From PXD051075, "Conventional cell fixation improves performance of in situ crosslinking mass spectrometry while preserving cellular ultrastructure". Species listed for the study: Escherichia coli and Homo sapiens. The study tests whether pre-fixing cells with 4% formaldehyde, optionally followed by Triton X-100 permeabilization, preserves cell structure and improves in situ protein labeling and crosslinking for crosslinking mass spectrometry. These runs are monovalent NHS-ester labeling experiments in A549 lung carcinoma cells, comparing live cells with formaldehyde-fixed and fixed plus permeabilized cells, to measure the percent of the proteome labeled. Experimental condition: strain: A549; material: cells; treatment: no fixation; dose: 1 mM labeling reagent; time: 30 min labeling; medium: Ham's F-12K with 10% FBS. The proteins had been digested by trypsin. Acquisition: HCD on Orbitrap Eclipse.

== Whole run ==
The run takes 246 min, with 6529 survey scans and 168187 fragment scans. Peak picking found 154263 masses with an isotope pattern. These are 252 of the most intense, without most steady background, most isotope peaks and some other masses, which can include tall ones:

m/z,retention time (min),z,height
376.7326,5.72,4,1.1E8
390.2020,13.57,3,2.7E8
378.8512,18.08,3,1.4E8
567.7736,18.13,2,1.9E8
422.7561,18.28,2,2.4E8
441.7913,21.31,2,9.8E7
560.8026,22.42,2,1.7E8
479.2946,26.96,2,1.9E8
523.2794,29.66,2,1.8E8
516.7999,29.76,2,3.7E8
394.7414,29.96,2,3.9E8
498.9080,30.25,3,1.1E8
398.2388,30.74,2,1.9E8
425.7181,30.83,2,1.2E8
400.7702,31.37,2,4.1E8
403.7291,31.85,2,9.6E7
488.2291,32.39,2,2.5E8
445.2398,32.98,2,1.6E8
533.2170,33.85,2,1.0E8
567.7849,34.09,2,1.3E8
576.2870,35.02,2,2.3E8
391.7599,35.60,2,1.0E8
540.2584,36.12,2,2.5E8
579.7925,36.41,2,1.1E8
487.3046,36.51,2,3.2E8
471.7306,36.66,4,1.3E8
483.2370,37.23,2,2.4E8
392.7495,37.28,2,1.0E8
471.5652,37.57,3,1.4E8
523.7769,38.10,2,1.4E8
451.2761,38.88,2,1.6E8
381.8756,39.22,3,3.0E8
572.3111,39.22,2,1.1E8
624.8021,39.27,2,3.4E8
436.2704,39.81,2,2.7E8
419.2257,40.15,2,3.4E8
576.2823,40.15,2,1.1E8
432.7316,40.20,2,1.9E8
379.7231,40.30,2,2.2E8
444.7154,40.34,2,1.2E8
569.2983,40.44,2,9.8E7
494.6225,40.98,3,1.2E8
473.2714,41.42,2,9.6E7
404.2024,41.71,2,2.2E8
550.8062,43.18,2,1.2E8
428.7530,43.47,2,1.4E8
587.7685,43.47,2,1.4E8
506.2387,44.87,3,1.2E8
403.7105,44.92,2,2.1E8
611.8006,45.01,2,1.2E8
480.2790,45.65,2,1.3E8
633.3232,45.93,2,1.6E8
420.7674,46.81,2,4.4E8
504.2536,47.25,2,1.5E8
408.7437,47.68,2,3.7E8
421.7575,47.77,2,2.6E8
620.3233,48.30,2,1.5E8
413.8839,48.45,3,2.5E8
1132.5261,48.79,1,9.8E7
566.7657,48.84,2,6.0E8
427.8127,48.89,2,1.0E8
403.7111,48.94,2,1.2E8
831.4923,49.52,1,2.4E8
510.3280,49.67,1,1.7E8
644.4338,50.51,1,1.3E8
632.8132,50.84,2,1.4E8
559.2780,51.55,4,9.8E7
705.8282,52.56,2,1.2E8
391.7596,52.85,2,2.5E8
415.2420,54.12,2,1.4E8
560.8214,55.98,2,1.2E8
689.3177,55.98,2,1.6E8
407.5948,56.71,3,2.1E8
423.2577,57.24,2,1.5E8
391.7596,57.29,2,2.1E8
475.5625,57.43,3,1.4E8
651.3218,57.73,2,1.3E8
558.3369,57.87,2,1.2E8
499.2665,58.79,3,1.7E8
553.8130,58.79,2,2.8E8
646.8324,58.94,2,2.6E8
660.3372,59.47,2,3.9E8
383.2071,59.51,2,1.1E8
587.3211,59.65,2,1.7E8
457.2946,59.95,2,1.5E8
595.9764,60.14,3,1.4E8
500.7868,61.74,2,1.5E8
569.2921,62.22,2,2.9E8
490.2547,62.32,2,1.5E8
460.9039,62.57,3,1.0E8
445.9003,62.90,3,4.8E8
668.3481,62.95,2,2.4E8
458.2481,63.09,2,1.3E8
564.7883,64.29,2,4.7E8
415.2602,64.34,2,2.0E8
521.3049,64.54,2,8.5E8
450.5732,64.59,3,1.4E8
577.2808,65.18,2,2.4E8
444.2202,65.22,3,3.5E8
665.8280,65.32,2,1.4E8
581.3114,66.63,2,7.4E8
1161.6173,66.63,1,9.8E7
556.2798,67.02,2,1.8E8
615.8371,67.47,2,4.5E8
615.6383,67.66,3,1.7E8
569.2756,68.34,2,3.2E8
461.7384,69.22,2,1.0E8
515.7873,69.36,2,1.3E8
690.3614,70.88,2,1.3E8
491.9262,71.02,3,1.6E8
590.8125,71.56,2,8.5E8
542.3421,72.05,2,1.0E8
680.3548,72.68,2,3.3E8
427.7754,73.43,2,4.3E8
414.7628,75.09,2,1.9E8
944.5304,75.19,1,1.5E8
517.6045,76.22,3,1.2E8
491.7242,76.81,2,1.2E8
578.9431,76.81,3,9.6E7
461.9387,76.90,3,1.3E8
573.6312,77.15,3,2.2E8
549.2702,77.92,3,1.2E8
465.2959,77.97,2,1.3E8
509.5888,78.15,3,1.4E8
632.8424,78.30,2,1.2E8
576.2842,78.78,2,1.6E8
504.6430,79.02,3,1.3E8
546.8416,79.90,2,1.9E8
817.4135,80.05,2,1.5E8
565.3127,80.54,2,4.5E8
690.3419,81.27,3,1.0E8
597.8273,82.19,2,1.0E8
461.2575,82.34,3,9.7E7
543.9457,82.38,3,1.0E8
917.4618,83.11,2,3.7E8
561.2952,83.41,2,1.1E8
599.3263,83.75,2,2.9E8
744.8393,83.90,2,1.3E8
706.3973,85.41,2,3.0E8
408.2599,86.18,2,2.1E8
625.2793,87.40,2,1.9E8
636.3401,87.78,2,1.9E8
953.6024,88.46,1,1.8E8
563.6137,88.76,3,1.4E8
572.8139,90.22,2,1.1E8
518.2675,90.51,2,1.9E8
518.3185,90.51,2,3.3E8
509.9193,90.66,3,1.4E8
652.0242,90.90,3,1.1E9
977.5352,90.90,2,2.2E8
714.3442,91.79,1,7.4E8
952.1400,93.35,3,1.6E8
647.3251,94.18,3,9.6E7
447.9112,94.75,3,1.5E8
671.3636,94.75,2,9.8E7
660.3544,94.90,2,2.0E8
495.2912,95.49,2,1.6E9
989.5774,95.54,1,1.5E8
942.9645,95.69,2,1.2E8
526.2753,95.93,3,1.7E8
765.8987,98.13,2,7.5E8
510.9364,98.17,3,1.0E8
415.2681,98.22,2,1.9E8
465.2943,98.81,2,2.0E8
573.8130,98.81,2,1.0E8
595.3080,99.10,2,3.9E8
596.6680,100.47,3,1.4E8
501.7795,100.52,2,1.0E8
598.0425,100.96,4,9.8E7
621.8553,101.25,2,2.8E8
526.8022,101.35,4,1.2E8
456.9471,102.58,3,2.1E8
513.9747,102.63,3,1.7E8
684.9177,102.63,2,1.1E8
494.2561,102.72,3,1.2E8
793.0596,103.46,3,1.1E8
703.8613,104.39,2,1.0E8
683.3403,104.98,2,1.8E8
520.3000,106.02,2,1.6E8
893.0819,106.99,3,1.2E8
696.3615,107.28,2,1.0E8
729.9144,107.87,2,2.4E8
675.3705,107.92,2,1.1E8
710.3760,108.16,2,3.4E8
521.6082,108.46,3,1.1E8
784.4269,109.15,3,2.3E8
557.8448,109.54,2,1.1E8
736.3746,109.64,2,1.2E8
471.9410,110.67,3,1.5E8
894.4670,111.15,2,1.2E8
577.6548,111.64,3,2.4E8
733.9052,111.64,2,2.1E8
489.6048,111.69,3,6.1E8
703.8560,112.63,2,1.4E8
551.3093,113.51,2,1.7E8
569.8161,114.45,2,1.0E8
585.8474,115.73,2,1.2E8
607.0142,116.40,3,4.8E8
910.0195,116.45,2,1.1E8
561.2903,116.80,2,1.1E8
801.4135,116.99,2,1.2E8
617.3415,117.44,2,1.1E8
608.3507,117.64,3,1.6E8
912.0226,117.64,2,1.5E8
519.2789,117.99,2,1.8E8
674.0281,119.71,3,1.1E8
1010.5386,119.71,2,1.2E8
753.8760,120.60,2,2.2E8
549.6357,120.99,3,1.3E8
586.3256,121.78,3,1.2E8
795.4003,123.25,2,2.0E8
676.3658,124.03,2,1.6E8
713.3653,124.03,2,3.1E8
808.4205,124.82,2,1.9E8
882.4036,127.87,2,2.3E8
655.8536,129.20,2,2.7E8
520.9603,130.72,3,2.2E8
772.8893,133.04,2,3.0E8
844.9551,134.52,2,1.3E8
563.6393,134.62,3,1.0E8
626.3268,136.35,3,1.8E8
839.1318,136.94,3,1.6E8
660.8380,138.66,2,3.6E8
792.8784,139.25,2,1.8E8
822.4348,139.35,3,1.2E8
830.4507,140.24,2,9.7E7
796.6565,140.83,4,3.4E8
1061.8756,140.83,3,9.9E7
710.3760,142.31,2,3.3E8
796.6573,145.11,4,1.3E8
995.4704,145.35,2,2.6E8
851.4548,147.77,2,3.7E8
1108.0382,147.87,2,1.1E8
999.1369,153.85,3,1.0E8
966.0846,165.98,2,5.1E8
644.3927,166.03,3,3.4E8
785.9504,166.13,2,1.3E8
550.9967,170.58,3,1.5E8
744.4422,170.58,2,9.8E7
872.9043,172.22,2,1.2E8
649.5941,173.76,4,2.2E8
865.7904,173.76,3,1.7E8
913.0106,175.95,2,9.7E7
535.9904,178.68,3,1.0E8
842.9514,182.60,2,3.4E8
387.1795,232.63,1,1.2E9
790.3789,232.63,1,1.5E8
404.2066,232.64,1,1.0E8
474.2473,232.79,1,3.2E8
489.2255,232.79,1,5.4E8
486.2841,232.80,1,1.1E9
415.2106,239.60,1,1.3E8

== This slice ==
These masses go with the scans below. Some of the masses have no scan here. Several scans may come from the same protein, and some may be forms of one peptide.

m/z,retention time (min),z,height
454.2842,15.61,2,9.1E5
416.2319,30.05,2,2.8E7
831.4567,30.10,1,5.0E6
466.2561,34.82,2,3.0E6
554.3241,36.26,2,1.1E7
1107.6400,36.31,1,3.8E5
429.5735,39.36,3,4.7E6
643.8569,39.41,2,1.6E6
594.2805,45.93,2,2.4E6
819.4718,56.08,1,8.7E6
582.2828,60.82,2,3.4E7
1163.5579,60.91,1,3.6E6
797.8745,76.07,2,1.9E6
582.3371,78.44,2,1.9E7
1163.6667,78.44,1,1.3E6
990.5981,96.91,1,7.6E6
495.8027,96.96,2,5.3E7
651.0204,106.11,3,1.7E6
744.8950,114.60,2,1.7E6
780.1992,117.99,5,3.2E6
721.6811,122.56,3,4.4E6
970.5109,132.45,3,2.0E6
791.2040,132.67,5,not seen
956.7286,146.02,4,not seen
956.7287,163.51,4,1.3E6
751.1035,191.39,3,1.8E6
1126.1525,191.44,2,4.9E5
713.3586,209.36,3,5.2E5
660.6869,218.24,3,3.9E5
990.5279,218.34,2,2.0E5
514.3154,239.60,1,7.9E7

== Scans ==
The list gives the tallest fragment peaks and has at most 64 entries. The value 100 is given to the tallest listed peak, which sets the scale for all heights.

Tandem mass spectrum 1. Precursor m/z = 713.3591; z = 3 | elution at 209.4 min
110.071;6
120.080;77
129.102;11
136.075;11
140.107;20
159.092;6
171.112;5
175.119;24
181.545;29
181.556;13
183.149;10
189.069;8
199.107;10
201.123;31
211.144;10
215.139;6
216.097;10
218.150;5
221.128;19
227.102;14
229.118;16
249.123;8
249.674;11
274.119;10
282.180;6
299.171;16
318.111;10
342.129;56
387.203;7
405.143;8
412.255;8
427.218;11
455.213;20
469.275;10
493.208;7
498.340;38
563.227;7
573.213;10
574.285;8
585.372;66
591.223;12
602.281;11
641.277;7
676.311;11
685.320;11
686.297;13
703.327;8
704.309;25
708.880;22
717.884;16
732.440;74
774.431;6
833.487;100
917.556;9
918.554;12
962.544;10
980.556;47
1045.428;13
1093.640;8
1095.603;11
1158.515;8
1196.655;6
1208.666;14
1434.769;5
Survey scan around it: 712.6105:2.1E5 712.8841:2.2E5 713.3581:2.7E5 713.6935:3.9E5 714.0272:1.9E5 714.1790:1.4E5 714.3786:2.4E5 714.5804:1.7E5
Fragment ions:
175.119: y1
498.340: y4
249.674: y4++
585.372: y5
732.440: y6
833.487: y7
980.556: y8
1093.640: y9
1208.666: y10
1434.769: y12
717.884: y12++
774.431: y13++
189.069: b2
318.111: b3
405.143: b4
591.223: b5
704.309: b6
1045.428: b9
1158.515: b10
962.544: y8-H2O
708.880: y12-H2O++
573.213: b5-H2O
686.297: b6-H2O
563.227: a5
676.311: a6
183.149: internal IP-CO
199.107: internal PE-CO
201.123: internal DL-CO
211.144: internal IP
221.128: internal FT-CO
227.102: internal PE
229.118: internal DL
249.123: internal FT
274.119: internal SW
342.129: internal PED
387.203: internal SWI
455.213: internal IPED
602.281: internal PEDLF
703.327: internal PEDLFT
120.080: Imm-F
159.092: Imm-W
Ranking:
- MGESWIPEDLFTFSPILR: confident, 99%

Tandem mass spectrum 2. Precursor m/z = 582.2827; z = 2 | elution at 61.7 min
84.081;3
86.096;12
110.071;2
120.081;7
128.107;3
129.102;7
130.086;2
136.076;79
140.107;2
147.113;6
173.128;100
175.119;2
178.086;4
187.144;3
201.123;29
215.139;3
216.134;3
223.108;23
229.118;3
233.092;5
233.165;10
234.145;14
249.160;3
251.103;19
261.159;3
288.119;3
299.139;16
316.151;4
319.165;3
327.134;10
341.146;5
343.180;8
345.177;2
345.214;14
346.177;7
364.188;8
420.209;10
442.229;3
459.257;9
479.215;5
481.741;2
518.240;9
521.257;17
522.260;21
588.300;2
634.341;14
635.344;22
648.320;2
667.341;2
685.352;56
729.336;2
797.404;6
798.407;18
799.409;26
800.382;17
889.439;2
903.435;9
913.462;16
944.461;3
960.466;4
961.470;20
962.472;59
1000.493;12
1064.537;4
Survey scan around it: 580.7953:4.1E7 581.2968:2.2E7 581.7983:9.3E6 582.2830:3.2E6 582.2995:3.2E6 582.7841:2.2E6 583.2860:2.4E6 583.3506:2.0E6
Fragment ions:
147.113: y1
345.214: y3
459.257: y4
588.300: y5
685.352: y6
343.180: y6++
800.382: y7
913.462: y8
1000.493: y9
251.103: b2
364.188: b3
479.215: b4
129.102: y1-H2O
130.086: y1-NH3
442.229: y4-NH3
667.341: y6-H2O
233.092: b2-H2O
346.177: b3-H2O
223.108: a2
316.151: internal SLD
341.146: internal PEN
84.081: Imm-K-NH3
86.096: Imm-L/I
136.076: Imm-Y
Ranking:
- YSLDPENPTK: confident, 99%
Likely interfering peptide: SIYYITGESK (2+, m/z 580.80): b2 201.123, y2 234.145, y4 420.209, y5 521.257, y6 634.341, y7 797.404, b7 798.407, y8 960.466

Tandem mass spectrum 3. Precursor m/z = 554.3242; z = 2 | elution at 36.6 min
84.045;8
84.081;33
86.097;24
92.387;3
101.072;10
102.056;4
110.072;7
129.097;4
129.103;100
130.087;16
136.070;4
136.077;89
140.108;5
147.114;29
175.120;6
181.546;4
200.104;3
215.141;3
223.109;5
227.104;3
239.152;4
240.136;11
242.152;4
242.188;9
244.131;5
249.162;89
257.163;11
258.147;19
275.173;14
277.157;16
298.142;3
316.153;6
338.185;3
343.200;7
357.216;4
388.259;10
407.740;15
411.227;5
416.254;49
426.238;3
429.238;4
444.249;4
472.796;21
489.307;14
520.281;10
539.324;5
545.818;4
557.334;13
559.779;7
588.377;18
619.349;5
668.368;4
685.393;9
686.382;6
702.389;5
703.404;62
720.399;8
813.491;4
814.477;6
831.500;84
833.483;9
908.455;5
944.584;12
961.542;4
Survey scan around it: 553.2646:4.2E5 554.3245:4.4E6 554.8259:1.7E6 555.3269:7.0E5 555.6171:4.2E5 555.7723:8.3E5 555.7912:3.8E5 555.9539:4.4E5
Fragment ions:
147.114: y1
275.173: y2
388.259: y3
489.307: y4
588.377: y5
703.404: y6
831.500: y7
416.254: y7++
944.584: y8
472.796: y8++
277.157: b2
520.281: b4
619.349: b5
720.399: b6
833.483: b7
961.542: b8
129.103: y1-H2O
130.087: y1-NH3
257.163: y2-H2O
258.147: y2-NH3
685.393: y6-H2O
686.382: y6-NH3
343.200: y6-H2O++
813.491: y7-H2O
814.477: y7-NH3
407.740: y7-NH3++
702.389: b6-H2O
249.162: a2
545.818: precursor-NH3++
215.141: internal TL
242.152: internal LQ
242.188: internal LK
244.131: internal KD
298.142: internal DVT-H2O
316.153: internal DVT
357.216: internal LKD
429.238: internal DVTL
444.249: internal KDVT
84.045: Imm-Q-NH3
84.081: Imm-K-NH3
86.097: Imm-L/I
101.072: Imm-Q
136.077: Imm-Y
Ranking:
- YLKDVTLQK: confident, 99%

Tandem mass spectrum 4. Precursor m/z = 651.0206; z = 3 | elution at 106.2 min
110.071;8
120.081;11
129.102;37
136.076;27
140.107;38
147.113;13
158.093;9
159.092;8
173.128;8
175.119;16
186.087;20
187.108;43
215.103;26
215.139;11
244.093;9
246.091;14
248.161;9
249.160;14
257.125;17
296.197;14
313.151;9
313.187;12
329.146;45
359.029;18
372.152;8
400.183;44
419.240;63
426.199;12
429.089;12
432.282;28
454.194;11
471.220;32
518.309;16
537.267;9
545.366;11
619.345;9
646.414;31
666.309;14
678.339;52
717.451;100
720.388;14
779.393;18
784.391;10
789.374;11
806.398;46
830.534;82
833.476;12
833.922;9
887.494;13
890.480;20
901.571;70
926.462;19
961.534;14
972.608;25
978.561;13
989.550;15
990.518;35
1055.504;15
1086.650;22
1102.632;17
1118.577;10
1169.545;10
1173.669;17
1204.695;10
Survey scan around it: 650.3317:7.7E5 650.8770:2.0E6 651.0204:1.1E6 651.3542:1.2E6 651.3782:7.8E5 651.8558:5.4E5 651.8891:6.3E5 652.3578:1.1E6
Against scan 3, this peptide measures about 843.41 Da heavier. Recurring here: that scan's b5, b6, b7 and b8. Shifted by that mass: that scan's y1 to 990.518 (y7 here), y2 to 1118.577 (y8 here).
Fragment ions:
175.119: y1
419.240: y3
518.309: y4
678.339: y5
806.398: y6
990.518: y7
1118.577: y8
619.345: b5
720.388: b6
833.476: b7
961.534: b8
158.093: y1-NH3
789.374: y6-NH3
249.160: a2
120.081: Imm-F
136.076: Imm-Y
Ranking:
- YLKDVTLQK(prop)QC(cam)VPFR: probable, 90%

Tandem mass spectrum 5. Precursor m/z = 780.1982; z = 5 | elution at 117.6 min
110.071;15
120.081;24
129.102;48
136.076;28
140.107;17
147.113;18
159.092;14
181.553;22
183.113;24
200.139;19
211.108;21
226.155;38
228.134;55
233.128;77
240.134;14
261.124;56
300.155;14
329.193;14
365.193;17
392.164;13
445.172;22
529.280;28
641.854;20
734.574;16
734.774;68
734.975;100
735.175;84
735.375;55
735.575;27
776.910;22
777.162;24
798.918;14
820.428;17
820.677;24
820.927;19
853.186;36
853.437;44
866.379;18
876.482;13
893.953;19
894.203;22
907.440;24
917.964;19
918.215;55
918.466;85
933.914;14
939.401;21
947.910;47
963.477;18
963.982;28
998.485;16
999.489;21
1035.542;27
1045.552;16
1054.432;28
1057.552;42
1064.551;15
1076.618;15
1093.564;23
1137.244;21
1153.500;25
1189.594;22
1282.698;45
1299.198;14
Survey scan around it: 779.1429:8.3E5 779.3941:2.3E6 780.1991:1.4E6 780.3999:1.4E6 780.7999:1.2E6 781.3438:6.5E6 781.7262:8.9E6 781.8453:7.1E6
Fragment ions:
147.113: y1
1057.552: y9
529.280: y9++
1282.698: y11
641.854: y11++
876.482: y15++
734.574: y31^5
228.134: b2
129.102: y1-H2O
211.108: b2-NH3
200.139: a2
110.071: Imm-H
136.076: Imm-Y
734.774: y31^5 iso1
734.975: y31^5 iso2
735.175: y31^5 iso3
Ranking:
- INPYMSSPC(cam)HIEMILTEKEQIVPKPEEEVAQKK with an M+1 precursor: possible, 60%

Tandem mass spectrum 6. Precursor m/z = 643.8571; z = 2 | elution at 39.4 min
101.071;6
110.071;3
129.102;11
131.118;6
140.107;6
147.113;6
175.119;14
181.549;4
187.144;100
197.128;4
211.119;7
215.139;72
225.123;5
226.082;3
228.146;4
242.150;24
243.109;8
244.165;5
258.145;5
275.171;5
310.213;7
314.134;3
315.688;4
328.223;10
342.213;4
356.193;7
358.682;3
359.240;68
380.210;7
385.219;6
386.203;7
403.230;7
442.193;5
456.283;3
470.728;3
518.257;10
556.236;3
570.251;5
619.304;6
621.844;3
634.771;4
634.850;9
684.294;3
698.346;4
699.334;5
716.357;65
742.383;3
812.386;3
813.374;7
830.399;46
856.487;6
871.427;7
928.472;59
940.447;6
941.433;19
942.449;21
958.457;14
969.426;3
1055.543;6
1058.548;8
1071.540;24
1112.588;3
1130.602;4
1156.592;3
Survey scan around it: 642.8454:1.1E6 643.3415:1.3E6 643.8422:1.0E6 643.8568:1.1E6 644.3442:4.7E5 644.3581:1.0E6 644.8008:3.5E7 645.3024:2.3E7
Fragment ions:
175.119: y1
359.240: y2
380.210: y5++
215.139: b2
328.223: b3
928.472: b8
1112.588: b9
342.213: y2-NH3
742.383: y5-NH3
871.427: y6-NH3
1055.543: y8-NH3
1156.592: y9-NH3
197.128: b2-H2O
310.213: b3-H2O
187.144: a2
634.850: precursor-H2O++
Ranking:
- LTIAEERDK(prop)R: probable, 90%

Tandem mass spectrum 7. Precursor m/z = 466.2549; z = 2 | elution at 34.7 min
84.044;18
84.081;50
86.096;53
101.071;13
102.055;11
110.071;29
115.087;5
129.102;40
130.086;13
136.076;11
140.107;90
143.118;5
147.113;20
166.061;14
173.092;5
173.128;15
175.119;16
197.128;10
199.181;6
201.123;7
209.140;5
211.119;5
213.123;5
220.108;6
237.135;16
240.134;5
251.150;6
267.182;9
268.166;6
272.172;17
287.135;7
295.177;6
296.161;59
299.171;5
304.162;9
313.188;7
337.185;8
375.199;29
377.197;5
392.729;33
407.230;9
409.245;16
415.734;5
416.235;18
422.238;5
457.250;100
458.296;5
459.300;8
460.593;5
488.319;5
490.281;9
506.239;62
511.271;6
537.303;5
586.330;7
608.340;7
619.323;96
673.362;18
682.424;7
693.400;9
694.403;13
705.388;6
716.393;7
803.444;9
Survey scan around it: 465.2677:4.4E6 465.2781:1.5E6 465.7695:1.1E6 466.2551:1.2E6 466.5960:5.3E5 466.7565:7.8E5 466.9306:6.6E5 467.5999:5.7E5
Fragment ions:
304.162: y2
375.199: y3
506.239: y4
619.323: y5
803.444: y6
313.188: b2
392.729: b6++
287.135: y2-NH3
295.177: b2-H2O
296.161: b2-NH3
409.245: b3-NH3
101.071: a1
457.250: precursor-H2O++
84.044: Imm-E-H2O
86.096: Imm-L/I
102.055: Imm-E
Ranking:
- QK(prop)LMARE: probable, 90%

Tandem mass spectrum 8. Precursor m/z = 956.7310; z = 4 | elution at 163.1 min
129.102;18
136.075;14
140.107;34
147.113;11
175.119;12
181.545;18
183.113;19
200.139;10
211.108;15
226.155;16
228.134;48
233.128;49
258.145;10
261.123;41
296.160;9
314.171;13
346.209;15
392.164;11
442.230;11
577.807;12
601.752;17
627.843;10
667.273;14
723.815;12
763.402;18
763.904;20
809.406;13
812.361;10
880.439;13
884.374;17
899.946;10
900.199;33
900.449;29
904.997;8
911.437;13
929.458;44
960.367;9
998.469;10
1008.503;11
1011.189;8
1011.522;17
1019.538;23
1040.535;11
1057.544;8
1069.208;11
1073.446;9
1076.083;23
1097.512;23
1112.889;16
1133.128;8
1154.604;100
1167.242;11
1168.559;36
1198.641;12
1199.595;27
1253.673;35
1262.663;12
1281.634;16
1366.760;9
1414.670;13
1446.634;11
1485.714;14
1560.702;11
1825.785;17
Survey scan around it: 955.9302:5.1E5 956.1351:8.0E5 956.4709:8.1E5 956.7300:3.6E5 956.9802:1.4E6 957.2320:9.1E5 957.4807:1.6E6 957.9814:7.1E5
Fragment ions:
147.113: y1
346.209: y3
929.458: y8
1057.544: y9
1154.604: y10
577.807: y10++
1253.673: y11
1366.760: y12
1019.538: y17++
1076.083: y18++
1262.663: y21++
1011.189: y25+++
1069.208: y27+++
1112.889: y28+++
1167.242: y29+++
1199.595: y30+++
899.946: y30++++
228.134: b2
129.102: y1-H2O
258.145: y2-NH3
1040.535: y9-NH3
211.108: b2-NH3
200.139: a2
226.155: internal PK
233.128: internal PY-CO
261.123: internal PY
296.160: internal EK(prop)-H2O
314.171: internal EK(prop)
392.164: internal PYM
442.230: internal K(prop)EQ
136.075: Imm-Y
900.199: y30++++ iso1
900.449: y30++++ iso2
1011.522: y25+++ iso1
Ranking:
- INPYMSSPC(cam)HIEMILTEK(prop)EQIVPKPEEEVAQK: unlikely, 35%

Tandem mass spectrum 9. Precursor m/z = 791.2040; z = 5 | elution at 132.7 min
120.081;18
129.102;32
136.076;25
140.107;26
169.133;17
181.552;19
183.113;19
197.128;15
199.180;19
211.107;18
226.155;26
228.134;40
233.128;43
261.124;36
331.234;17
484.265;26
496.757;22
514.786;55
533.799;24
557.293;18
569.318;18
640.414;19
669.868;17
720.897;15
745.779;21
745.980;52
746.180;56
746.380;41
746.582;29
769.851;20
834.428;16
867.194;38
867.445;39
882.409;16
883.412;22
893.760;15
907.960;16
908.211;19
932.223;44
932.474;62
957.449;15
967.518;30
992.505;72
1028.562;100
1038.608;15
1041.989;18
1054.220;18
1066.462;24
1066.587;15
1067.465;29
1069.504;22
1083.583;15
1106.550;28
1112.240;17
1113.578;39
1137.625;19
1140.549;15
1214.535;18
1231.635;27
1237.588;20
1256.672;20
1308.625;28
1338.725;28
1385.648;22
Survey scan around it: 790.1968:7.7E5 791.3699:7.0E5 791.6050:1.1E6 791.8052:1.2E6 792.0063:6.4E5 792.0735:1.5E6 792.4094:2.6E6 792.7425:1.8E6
Fragment ions:
331.234: y2
1113.578: y9
557.293: y9++
1338.725: y11
669.868: y11++
1083.583: y18++
745.779: y31^5
228.134: b2
129.102: y1-H2O
211.107: b2-NH3
136.076: Imm-Y
745.980: y31^5 iso1
746.180: y31^5 iso2
746.380: y31^5 iso3
Ranking:
- INPYMSSPC(cam)HIEMILTEKEQIVPKPEEEVAQK(prop)K: unlikely, 35%

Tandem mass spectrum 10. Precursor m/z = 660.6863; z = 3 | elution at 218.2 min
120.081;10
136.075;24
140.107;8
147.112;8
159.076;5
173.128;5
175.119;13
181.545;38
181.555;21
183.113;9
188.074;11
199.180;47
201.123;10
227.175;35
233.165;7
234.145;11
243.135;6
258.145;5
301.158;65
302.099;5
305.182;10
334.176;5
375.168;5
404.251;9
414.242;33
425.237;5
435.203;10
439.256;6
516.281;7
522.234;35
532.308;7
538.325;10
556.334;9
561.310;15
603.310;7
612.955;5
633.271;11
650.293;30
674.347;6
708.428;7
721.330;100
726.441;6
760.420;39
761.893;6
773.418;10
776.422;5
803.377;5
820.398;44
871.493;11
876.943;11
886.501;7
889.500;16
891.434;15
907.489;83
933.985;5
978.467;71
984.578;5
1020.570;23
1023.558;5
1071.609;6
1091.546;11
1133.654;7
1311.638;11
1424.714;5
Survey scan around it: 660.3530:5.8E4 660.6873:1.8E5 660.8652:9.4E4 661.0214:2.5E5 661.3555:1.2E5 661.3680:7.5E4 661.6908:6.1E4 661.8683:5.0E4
Fragment ions:
175.119: y1
435.203: y3
522.234: y4
650.293: y5
721.330: y6
820.398: y7
891.434: y8
978.467: y9
1091.546: y10
1311.638: y12
1424.714: y13
933.985: y17++
227.175: b2
556.334: b5
726.441: b7
889.500: b8
633.271: y5-NH3
803.377: y7-NH3
439.256: b4-H2O
538.325: b5-H2O
708.428: b7-H2O
871.493: b8-H2O
984.578: b9-H2O
1071.609: b10-H2O
199.180: a2
159.076: internal SA
173.128: internal TV-CO
183.113: internal TV-H2O
201.123: internal TV
243.135: internal LE
258.145: internal SAV
334.176: internal LGY
136.075: Imm-Y
Ranking:
- LLETVLGYISAVAQSMER: confident, 99%

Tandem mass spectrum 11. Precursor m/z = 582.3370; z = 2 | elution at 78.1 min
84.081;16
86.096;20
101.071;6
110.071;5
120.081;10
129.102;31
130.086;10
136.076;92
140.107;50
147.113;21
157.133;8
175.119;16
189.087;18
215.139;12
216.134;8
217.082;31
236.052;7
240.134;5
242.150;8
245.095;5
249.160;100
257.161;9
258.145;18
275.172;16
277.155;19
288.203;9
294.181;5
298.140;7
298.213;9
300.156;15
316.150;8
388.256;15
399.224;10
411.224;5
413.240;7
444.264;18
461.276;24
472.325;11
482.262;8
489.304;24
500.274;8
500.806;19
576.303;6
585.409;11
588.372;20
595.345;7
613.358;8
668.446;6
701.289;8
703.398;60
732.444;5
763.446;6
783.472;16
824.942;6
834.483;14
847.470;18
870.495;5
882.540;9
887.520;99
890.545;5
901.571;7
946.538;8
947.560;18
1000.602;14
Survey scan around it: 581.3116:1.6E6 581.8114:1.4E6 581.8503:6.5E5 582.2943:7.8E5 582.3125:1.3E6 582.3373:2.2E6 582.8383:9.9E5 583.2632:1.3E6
Compared with scan 3, this peptide measures about 56.03 Da heavier. The peaks in common include scan 3's b2, y1, y2, y3, y4, y5 and y6. Shifted by that mass, divided by the ion's charge: scan 3's b4 to 576.303, y7 to 887.520, y7++ to 444.264, y8 to 1000.602, y8++ to 500.806.
Fragment ions:
147.113: y1
275.172: y2
388.256: y3
489.304: y4
588.372: y5
703.398: y6
887.520: y7
444.264: y7++
1000.602: y8
500.806: y8++
277.155: b2
461.276: b3
576.303: b4
129.102: y1-H2O
130.086: y1-NH3
257.161: y2-H2O
258.145: y2-NH3
870.495: y7-NH3
249.160: a2
215.139: internal TL
242.150: internal LQ
298.140: internal DVT-H2O
298.213: internal LK(prop)
300.156: internal K(prop)D
316.150: internal DVT
399.224: internal K(prop)DV
413.240: internal LK(prop)D
500.274: internal K(prop)DVT
84.081: Imm-K-NH3
86.096: Imm-L/I
101.071: Imm-Q
136.076: Imm-Y
Ranking:
- YLK(prop)DVTLQK: probable, 90%

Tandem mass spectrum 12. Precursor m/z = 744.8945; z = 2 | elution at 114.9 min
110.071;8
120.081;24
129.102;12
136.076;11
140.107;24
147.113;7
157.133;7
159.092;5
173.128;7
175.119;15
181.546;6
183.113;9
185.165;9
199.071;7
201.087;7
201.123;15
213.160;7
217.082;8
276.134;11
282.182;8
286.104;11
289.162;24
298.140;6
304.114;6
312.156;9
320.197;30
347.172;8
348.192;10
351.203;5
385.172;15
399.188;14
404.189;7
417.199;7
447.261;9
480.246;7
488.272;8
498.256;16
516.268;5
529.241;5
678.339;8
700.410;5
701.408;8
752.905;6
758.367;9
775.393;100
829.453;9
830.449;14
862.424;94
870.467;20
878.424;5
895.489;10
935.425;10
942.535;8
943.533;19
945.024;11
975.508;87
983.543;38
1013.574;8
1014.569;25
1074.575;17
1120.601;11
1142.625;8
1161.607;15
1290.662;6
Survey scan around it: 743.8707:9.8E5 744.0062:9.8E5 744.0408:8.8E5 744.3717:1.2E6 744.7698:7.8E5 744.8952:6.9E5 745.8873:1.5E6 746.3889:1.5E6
Fragment ions:
175.119: y1
289.162: y2
700.410: y5
829.453: y6
942.535: y7
1013.574: y8
201.087: b2
529.241: b5-H2O
120.081: Imm-F
Ranking:
- EAFQALEK(prop)LNNR: unlikely, 35%

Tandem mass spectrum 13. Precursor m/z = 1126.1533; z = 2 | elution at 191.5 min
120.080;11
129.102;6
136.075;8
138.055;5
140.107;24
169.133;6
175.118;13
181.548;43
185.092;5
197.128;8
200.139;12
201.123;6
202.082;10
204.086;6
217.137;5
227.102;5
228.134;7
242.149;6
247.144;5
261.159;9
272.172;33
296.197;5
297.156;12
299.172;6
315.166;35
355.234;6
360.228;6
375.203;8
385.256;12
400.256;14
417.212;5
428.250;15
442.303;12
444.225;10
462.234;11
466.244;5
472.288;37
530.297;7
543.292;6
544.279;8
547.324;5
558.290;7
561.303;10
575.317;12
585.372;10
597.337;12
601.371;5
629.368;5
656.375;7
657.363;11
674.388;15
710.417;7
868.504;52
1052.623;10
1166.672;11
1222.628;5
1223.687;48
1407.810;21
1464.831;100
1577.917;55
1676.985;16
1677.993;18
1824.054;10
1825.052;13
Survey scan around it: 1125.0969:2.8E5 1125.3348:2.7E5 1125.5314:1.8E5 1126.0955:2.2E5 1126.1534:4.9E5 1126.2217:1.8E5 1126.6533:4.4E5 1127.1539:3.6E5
Fragment ions:
175.118: y1
272.172: y2
385.256: y3
472.288: y4
585.372: y5
868.504: y7
1052.623: y8
1166.672: y9
1223.687: y10
1407.810: y11
1464.831: y12
1577.917: y13
1676.985: y14
1824.054: y15
201.123: b2
315.166: b3
428.250: b4
575.317: b5
674.388: b6
297.156: b3-H2O
558.290: b5-NH3
656.375: b6-H2O
657.363: b6-NH3
400.256: a4
547.324: a5
200.139: internal NI-CO
202.082: internal SN
228.134: internal NI
242.149: internal GK(prop)
247.144: internal FV
261.159: internal IF
299.172: internal NK(prop)
355.234: internal IGK(prop)
360.228: internal IFV
375.203: internal NIF
462.234: internal SNIF
597.337: internal PWISL
120.080: Imm-F
1677.993: y14 iso1
1825.052: y15 iso1
Ranking:
- LSNIFVIGK(prop)GNK(prop)PWISLPR: probable, 90%

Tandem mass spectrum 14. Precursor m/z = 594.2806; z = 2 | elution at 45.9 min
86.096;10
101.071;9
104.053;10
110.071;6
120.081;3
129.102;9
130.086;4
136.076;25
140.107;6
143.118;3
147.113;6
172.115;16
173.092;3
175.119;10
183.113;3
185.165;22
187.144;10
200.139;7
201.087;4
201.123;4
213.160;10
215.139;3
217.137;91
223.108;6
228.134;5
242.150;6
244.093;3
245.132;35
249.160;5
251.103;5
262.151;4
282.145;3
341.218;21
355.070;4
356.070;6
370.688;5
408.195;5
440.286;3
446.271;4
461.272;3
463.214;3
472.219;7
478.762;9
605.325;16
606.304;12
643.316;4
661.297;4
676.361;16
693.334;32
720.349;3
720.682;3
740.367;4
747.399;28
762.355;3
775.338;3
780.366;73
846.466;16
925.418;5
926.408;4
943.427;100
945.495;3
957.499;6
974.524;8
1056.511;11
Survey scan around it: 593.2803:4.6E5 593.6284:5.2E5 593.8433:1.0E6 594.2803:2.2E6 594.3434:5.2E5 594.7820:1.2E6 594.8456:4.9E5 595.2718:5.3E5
Fragment ions:
175.119: y1
262.151: y2
446.271: y3
606.304: y4
693.334: y5
780.366: y6
943.427: y7
472.219: y7++
1056.511: y8
245.132: b2
408.195: b3
926.408: b7
762.355: y6-H2O
925.418: y7-H2O
463.214: y7-H2O++
217.137: a2
223.108: internal YS-CO
251.103: internal YS
86.096: Imm-L/I
104.053: Imm-M
136.076: Imm-Y
Ranking:
- MLYSSC(cam)K(prop)SR: probable, 90%

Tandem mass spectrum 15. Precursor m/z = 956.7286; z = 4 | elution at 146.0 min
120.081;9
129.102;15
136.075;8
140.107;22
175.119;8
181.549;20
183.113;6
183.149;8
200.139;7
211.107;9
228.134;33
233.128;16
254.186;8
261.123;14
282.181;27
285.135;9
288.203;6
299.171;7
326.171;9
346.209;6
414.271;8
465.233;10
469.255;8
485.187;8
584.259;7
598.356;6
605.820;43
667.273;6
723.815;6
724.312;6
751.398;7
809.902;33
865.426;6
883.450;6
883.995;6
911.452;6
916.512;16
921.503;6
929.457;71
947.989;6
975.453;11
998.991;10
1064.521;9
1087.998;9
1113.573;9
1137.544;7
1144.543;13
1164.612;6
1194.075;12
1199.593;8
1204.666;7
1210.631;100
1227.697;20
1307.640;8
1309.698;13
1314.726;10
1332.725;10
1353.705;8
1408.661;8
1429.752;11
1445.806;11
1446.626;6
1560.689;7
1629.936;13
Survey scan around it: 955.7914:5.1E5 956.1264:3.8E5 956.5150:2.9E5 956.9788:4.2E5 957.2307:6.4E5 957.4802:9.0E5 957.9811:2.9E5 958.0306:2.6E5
Fragment ions:
346.209: y3
929.457: y8
465.233: y8++
1113.573: y9
1210.631: y10
605.820: y10++
1309.698: y11
1199.593: y30+++
228.134: b2
1137.544: b19++
1307.640: b22++
129.102: y1-H2O
911.452: y8-H2O
211.107: b2-NH3
200.139: a2
233.128: internal PY-CO
254.186: internal PK(prop)-CO
261.123: internal PY
282.181: internal PK(prop)
299.171: internal VAQ
485.187: internal PEEE
584.259: internal PEEEV
136.075: Imm-Y
Ranking:
- INPYMSSPC(cam)HIEMILTEKEQIVPK(prop)PEEEVAQK: possible, 40%

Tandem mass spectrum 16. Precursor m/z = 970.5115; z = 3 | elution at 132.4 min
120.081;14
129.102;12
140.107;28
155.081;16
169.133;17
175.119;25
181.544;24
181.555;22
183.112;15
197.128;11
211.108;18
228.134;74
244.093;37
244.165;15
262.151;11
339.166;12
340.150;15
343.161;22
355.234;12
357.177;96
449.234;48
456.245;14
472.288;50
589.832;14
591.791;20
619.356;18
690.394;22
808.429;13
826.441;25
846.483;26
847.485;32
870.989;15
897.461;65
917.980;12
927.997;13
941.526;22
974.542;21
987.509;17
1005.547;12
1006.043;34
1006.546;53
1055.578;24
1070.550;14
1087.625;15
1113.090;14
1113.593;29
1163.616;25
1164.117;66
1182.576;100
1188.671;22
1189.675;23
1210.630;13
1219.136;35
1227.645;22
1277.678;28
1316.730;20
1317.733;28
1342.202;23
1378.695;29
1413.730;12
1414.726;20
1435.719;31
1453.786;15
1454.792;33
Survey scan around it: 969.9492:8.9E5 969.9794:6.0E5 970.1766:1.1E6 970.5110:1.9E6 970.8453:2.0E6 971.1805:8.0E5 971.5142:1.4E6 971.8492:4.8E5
Fragment ions:
175.119: y1
262.151: y2
472.288: y4
619.356: y5
690.394: y6
846.483: y8
974.542: y9
1087.625: y10
1188.671: y11
1316.730: y12
1453.786: y13
927.997: y16++
1006.043: y18++
1055.578: y19++
1113.090: y20++
1163.616: y21++
1227.645: y22++
228.134: b2
357.177: b3
456.245: b4
1219.136: y22-NH3++
211.108: b2-NH3
339.166: b3-H2O
340.150: b3-NH3
343.161: internal NEV
120.081: Imm-F
1006.546: y18++ iso1
1113.593: y20++ iso1
1164.117: y21++ iso1
1189.675: y11 iso1
1317.733: y12 iso1
Ranking:
- INEVQTDVGVDTK(cam)HQTLQGVAFPISR: possible, 60%
- INEVQTDVGVD(cam)TKHQTLQGVAFPISR: unlikely, 10%
Same sequence; the site is what is uncertain.

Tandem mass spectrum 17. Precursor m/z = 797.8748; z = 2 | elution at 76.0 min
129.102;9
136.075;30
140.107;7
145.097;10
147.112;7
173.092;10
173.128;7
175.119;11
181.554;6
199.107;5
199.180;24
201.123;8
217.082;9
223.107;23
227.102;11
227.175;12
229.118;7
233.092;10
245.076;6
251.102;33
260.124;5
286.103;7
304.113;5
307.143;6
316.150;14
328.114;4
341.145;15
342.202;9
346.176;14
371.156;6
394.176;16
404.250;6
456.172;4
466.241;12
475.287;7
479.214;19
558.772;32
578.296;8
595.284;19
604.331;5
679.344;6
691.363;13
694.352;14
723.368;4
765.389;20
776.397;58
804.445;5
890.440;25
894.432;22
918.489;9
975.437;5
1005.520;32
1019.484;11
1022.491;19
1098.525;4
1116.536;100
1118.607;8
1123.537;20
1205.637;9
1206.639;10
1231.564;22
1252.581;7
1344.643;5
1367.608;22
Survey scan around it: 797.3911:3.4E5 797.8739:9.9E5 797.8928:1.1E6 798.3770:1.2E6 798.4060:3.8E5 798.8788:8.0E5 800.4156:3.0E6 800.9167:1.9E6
Relative to scan 2, this peptide measures about 431.18 Da heavier. Shared peaks include scan 2's b2, b4 and y1. Shifted by that mass, divided by the ion's charge: scan 2's y3 to 776.397 (y6 here), y4 to 890.440 (y7 here), y5 to 1019.484 (y8 here), y6 to 1116.536 (y9 here), y6++ to 558.772 (y9++ here).
Fragment ions:
147.112: y1
307.143: y2
394.176: y3
578.296: y4
679.344: y5
776.397: y6
890.440: y7
1019.484: y8
1116.536: y9
558.772: y9++
1231.564: y10
1344.643: y11
251.102: b2
479.214: b4
129.102: y1-H2O
1098.525: y9-H2O
233.092: b2-H2O
346.176: b3-H2O
223.107: a2
173.128: internal SL-CO
199.107: internal PT
201.123: internal SL
227.102: internal PE
229.118: internal LD
316.150: internal SLD
341.145: internal PEN
456.172: internal DPEN
723.368: internal PENPTK(prop)
136.075: Imm-Y
Ranking:
- YSLDPENPTK(prop)SC(cam)K: probable, 90%

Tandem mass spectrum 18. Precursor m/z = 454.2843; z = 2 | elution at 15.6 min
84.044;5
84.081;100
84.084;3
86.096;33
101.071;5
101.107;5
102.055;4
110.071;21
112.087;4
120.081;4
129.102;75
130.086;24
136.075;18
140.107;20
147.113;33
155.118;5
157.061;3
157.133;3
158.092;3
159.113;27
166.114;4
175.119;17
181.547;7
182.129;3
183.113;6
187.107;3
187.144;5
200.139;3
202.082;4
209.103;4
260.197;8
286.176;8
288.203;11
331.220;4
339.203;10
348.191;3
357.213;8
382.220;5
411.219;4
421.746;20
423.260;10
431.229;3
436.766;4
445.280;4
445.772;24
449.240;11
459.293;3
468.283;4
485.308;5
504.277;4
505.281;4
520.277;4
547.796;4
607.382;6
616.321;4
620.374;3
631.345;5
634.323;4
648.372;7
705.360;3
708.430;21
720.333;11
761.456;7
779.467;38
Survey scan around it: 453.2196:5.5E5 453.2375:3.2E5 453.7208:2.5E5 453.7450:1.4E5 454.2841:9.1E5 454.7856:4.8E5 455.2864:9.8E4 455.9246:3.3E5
Fragment ions:
147.113: y1
260.197: y2
423.260: y3
607.382: y4
708.430: y5
779.467: y6
200.139: b2
485.308: b4
648.372: b5
761.456: b6
129.102: y1-H2O
130.086: y1-NH3
182.129: b2-H2O
183.113: b2-NH3
468.283: b4-NH3
631.345: b5-NH3
101.107: a1
620.374: a5
445.280: precursor-H2O++
445.772: precursor-NH3++
339.203: internal ATK(prop)-H2O
357.213: internal ATK(prop)
431.229: internal TK(prop)Y-H2O
449.240: internal TK(prop)Y
520.277: internal ATK(prop)Y
84.081: Imm-K-NH3
86.096: Imm-L/I
136.075: Imm-Y
Ranking:
- KATK(prop)YLK: probable, 90%

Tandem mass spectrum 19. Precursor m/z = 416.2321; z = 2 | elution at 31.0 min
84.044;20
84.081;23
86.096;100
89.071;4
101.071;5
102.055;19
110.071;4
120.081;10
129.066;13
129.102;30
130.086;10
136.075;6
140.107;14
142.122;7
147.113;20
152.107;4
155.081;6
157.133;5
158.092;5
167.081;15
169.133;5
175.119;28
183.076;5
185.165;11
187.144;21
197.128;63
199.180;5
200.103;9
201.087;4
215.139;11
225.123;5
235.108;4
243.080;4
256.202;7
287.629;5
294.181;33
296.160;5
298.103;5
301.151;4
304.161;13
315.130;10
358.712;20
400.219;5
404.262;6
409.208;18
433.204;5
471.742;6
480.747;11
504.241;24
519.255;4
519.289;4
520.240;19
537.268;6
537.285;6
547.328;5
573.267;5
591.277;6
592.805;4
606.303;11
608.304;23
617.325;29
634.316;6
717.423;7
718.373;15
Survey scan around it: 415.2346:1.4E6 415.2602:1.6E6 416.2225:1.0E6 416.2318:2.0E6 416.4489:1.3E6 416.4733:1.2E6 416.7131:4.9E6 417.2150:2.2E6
Fragment ions:
175.119: y1
304.161: y2
433.204: y3
504.241: y4
617.325: y5
718.373: y6
215.139: b2
158.092: y1-NH3
197.128: b2-H2O
187.144: a2
84.044: Imm-E-H2O
86.096: Imm-L/I
102.055: Imm-E
Ranking:
- LTIAEER: confident, 98%

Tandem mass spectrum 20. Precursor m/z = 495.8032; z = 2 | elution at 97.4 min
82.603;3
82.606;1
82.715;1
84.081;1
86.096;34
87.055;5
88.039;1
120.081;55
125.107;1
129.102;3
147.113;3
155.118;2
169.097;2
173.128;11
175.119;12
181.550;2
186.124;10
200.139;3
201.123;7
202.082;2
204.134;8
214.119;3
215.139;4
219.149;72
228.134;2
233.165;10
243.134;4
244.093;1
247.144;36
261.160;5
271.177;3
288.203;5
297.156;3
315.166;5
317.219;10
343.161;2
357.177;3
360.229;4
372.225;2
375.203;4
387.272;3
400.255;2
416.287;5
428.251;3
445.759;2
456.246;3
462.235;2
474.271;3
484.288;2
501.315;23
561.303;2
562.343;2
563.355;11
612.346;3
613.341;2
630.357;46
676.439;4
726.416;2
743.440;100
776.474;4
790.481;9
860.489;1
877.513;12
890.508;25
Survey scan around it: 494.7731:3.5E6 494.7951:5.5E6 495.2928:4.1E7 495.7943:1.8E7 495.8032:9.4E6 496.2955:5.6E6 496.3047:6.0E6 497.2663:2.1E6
Against scan 13, the neutral mass is about 1260.70 Da lighter. The peaks in common include that scan's b2, b3 and b4. Moved by the same mass: that scan's y11 to 147.113 (y1 here), y12 to 204.134 (y2 here), y13 to 317.219 (y3 here), y14 to 416.287 (y4 here), y15 to 563.355 (y5 here).
Fragment ions:
147.113: y1
204.134: y2
317.219: y3
416.287: y4
563.355: y5
676.439: y6
790.481: y7
877.513: y8
201.123: b2
315.166: b3
428.251: b4
129.102: y1-H2O
186.124: y2-H2O
860.489: y8-NH3
297.156: b3-H2O
173.128: a2
400.255: a4
375.203: internal NIF
462.235: internal SNIF
474.271: internal NIFV
84.081: Imm-K-NH3
86.096: Imm-L/I
87.055: Imm-N
120.081: Imm-F
Ranking:
- LSNIFVIGK: confident, 99%
Likely interfering peptide: VFLENVIR (2+, m/z 495.29): y1 175.119, b2 247.144, y2 288.203, b3 360.229, y3 387.272, y4 501.315, y5 630.357, y6 743.440, y7 890.508

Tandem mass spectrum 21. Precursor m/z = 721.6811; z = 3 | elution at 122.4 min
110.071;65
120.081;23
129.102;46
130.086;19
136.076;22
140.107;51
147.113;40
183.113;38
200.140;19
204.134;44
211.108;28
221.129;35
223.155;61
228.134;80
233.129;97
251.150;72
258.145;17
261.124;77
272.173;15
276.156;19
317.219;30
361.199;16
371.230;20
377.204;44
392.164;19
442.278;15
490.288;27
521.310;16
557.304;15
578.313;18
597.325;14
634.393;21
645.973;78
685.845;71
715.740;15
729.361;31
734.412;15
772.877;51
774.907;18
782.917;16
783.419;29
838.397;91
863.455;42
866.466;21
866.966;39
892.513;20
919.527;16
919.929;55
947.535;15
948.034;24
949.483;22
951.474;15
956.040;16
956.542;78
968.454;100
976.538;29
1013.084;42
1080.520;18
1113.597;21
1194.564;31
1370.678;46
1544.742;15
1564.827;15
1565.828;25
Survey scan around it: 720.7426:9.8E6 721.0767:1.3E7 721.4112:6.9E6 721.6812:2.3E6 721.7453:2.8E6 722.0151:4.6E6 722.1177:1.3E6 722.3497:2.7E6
Fragment ions:
147.113: y1
276.156: y2
377.204: y3
490.288: y4
734.412: y6
863.455: y7
976.538: y8
1113.597: y9
557.304: y9++
1370.678: y11
685.845: y11++
729.361: y12++
1544.742: y13
772.877: y13++
838.397: y14++
919.929: y15++
968.454: y16++
645.973: y16+++
228.134: b2
129.102: y1-H2O
130.086: y1-NH3
258.145: y2-H2O
211.108: b2-NH3
200.140: a2
223.155: internal HI-CO
233.129: internal PY-CO
251.150: internal HI
261.124: internal PY
392.164: internal PYM
110.071: Imm-H
136.076: Imm-Y
Ranking:
- INPYMSSPC(cam)HIEMILTEK: confident, 99%

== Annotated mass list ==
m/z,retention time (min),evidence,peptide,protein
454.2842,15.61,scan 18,KATK(prop)YLK,RPL17
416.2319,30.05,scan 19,LTIAEER,RPS4X (or a close relative)
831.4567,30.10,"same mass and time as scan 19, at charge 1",LTIAEER,RPS4X (or a close relative)
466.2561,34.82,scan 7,QK(prop)LMARE,RPL17
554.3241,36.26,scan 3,YLKDVTLQK,RPL17
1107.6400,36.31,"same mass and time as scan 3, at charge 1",YLKDVTLQK,RPL17
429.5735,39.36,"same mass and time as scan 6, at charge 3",LTIAEERDK(prop)R,RPS4X (or a close relative)
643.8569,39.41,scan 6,LTIAEERDK(prop)R,RPS4X (or a close relative)
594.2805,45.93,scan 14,MLYSSC(cam)K(prop)SR,TWF1 (or a close relative)
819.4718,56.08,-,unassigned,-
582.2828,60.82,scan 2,YSLDPENPTK,RPL17
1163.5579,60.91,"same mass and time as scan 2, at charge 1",YSLDPENPTK,RPL17
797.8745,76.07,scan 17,YSLDPENPTK(prop)SC(cam)K,RPL17
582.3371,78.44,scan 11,YLK(prop)DVTLQK,RPL17
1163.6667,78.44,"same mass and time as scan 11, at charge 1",YLK(prop)DVTLQK,RPL17
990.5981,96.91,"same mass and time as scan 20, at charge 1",LSNIFVIGK,RPS4X
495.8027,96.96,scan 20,LSNIFVIGK,RPS4X
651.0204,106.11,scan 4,YLKDVTLQK(prop)QC(cam)VPFR,RPL17
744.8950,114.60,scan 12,EAFQALEK(prop)LNNR (only a guess),"TWF1, if the peptide is right"
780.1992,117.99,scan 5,INPYMSSPC(cam)HIEMILTEKEQIVPKPEEEVAQKK with an M+1 precursor (uncertain),"RPL17, if the peptide is right"
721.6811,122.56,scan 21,INPYMSSPC(cam)HIEMILTEK,RPL17
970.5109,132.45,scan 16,INEVQTDVGVDTK(cam)HQTLQGVAFPISR (uncertain),"TWF1, if the peptide is right"
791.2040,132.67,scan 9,INPYMSSPC(cam)HIEMILTEKEQIVPKPEEEVAQK(prop)K (only a guess),"RPL17, if the peptide is right"
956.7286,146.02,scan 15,INPYMSSPC(cam)HIEMILTEKEQIVPK(prop)PEEEVAQK (only a guess),"RPL17, if the peptide is right"
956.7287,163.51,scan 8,INPYMSSPC(cam)HIEMILTEK(prop)EQIVPKPEEEVAQK (only a guess),"RPL17, if the peptide is right"
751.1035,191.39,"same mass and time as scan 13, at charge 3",LSNIFVIGK(prop)GNK(prop)PWISLPR,RPS4X
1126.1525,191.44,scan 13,LSNIFVIGK(prop)GNK(prop)PWISLPR,RPS4X
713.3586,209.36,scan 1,MGESWIPEDLFTFSPILR,COX15
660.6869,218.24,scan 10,LLETVLGYISAVAQSMER,HEATR1
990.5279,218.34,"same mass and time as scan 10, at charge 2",LLETVLGYISAVAQSMER,HEATR1
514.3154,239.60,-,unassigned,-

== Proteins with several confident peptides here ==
- Scans 2, 3, 4, 7, 11, 17, 18 and 21: 7 peptides of Large ribosomal subunit protein uL22 (RPL17, P18621). These scans cover residues 4-16, 43-61, 136-153 and 178-184 of its 184 residues. Scans 5, 8, 9 and 15 may belong here too.
- Scans 6, 13, 19 and 20: 4 peptides of Small ribosomal subunit protein eS4, X isoform (RPS4X, P62701). These scans cover residues 222-240 and 246-255 of its 263 residues. 2 of the peptides could also come from a close relative.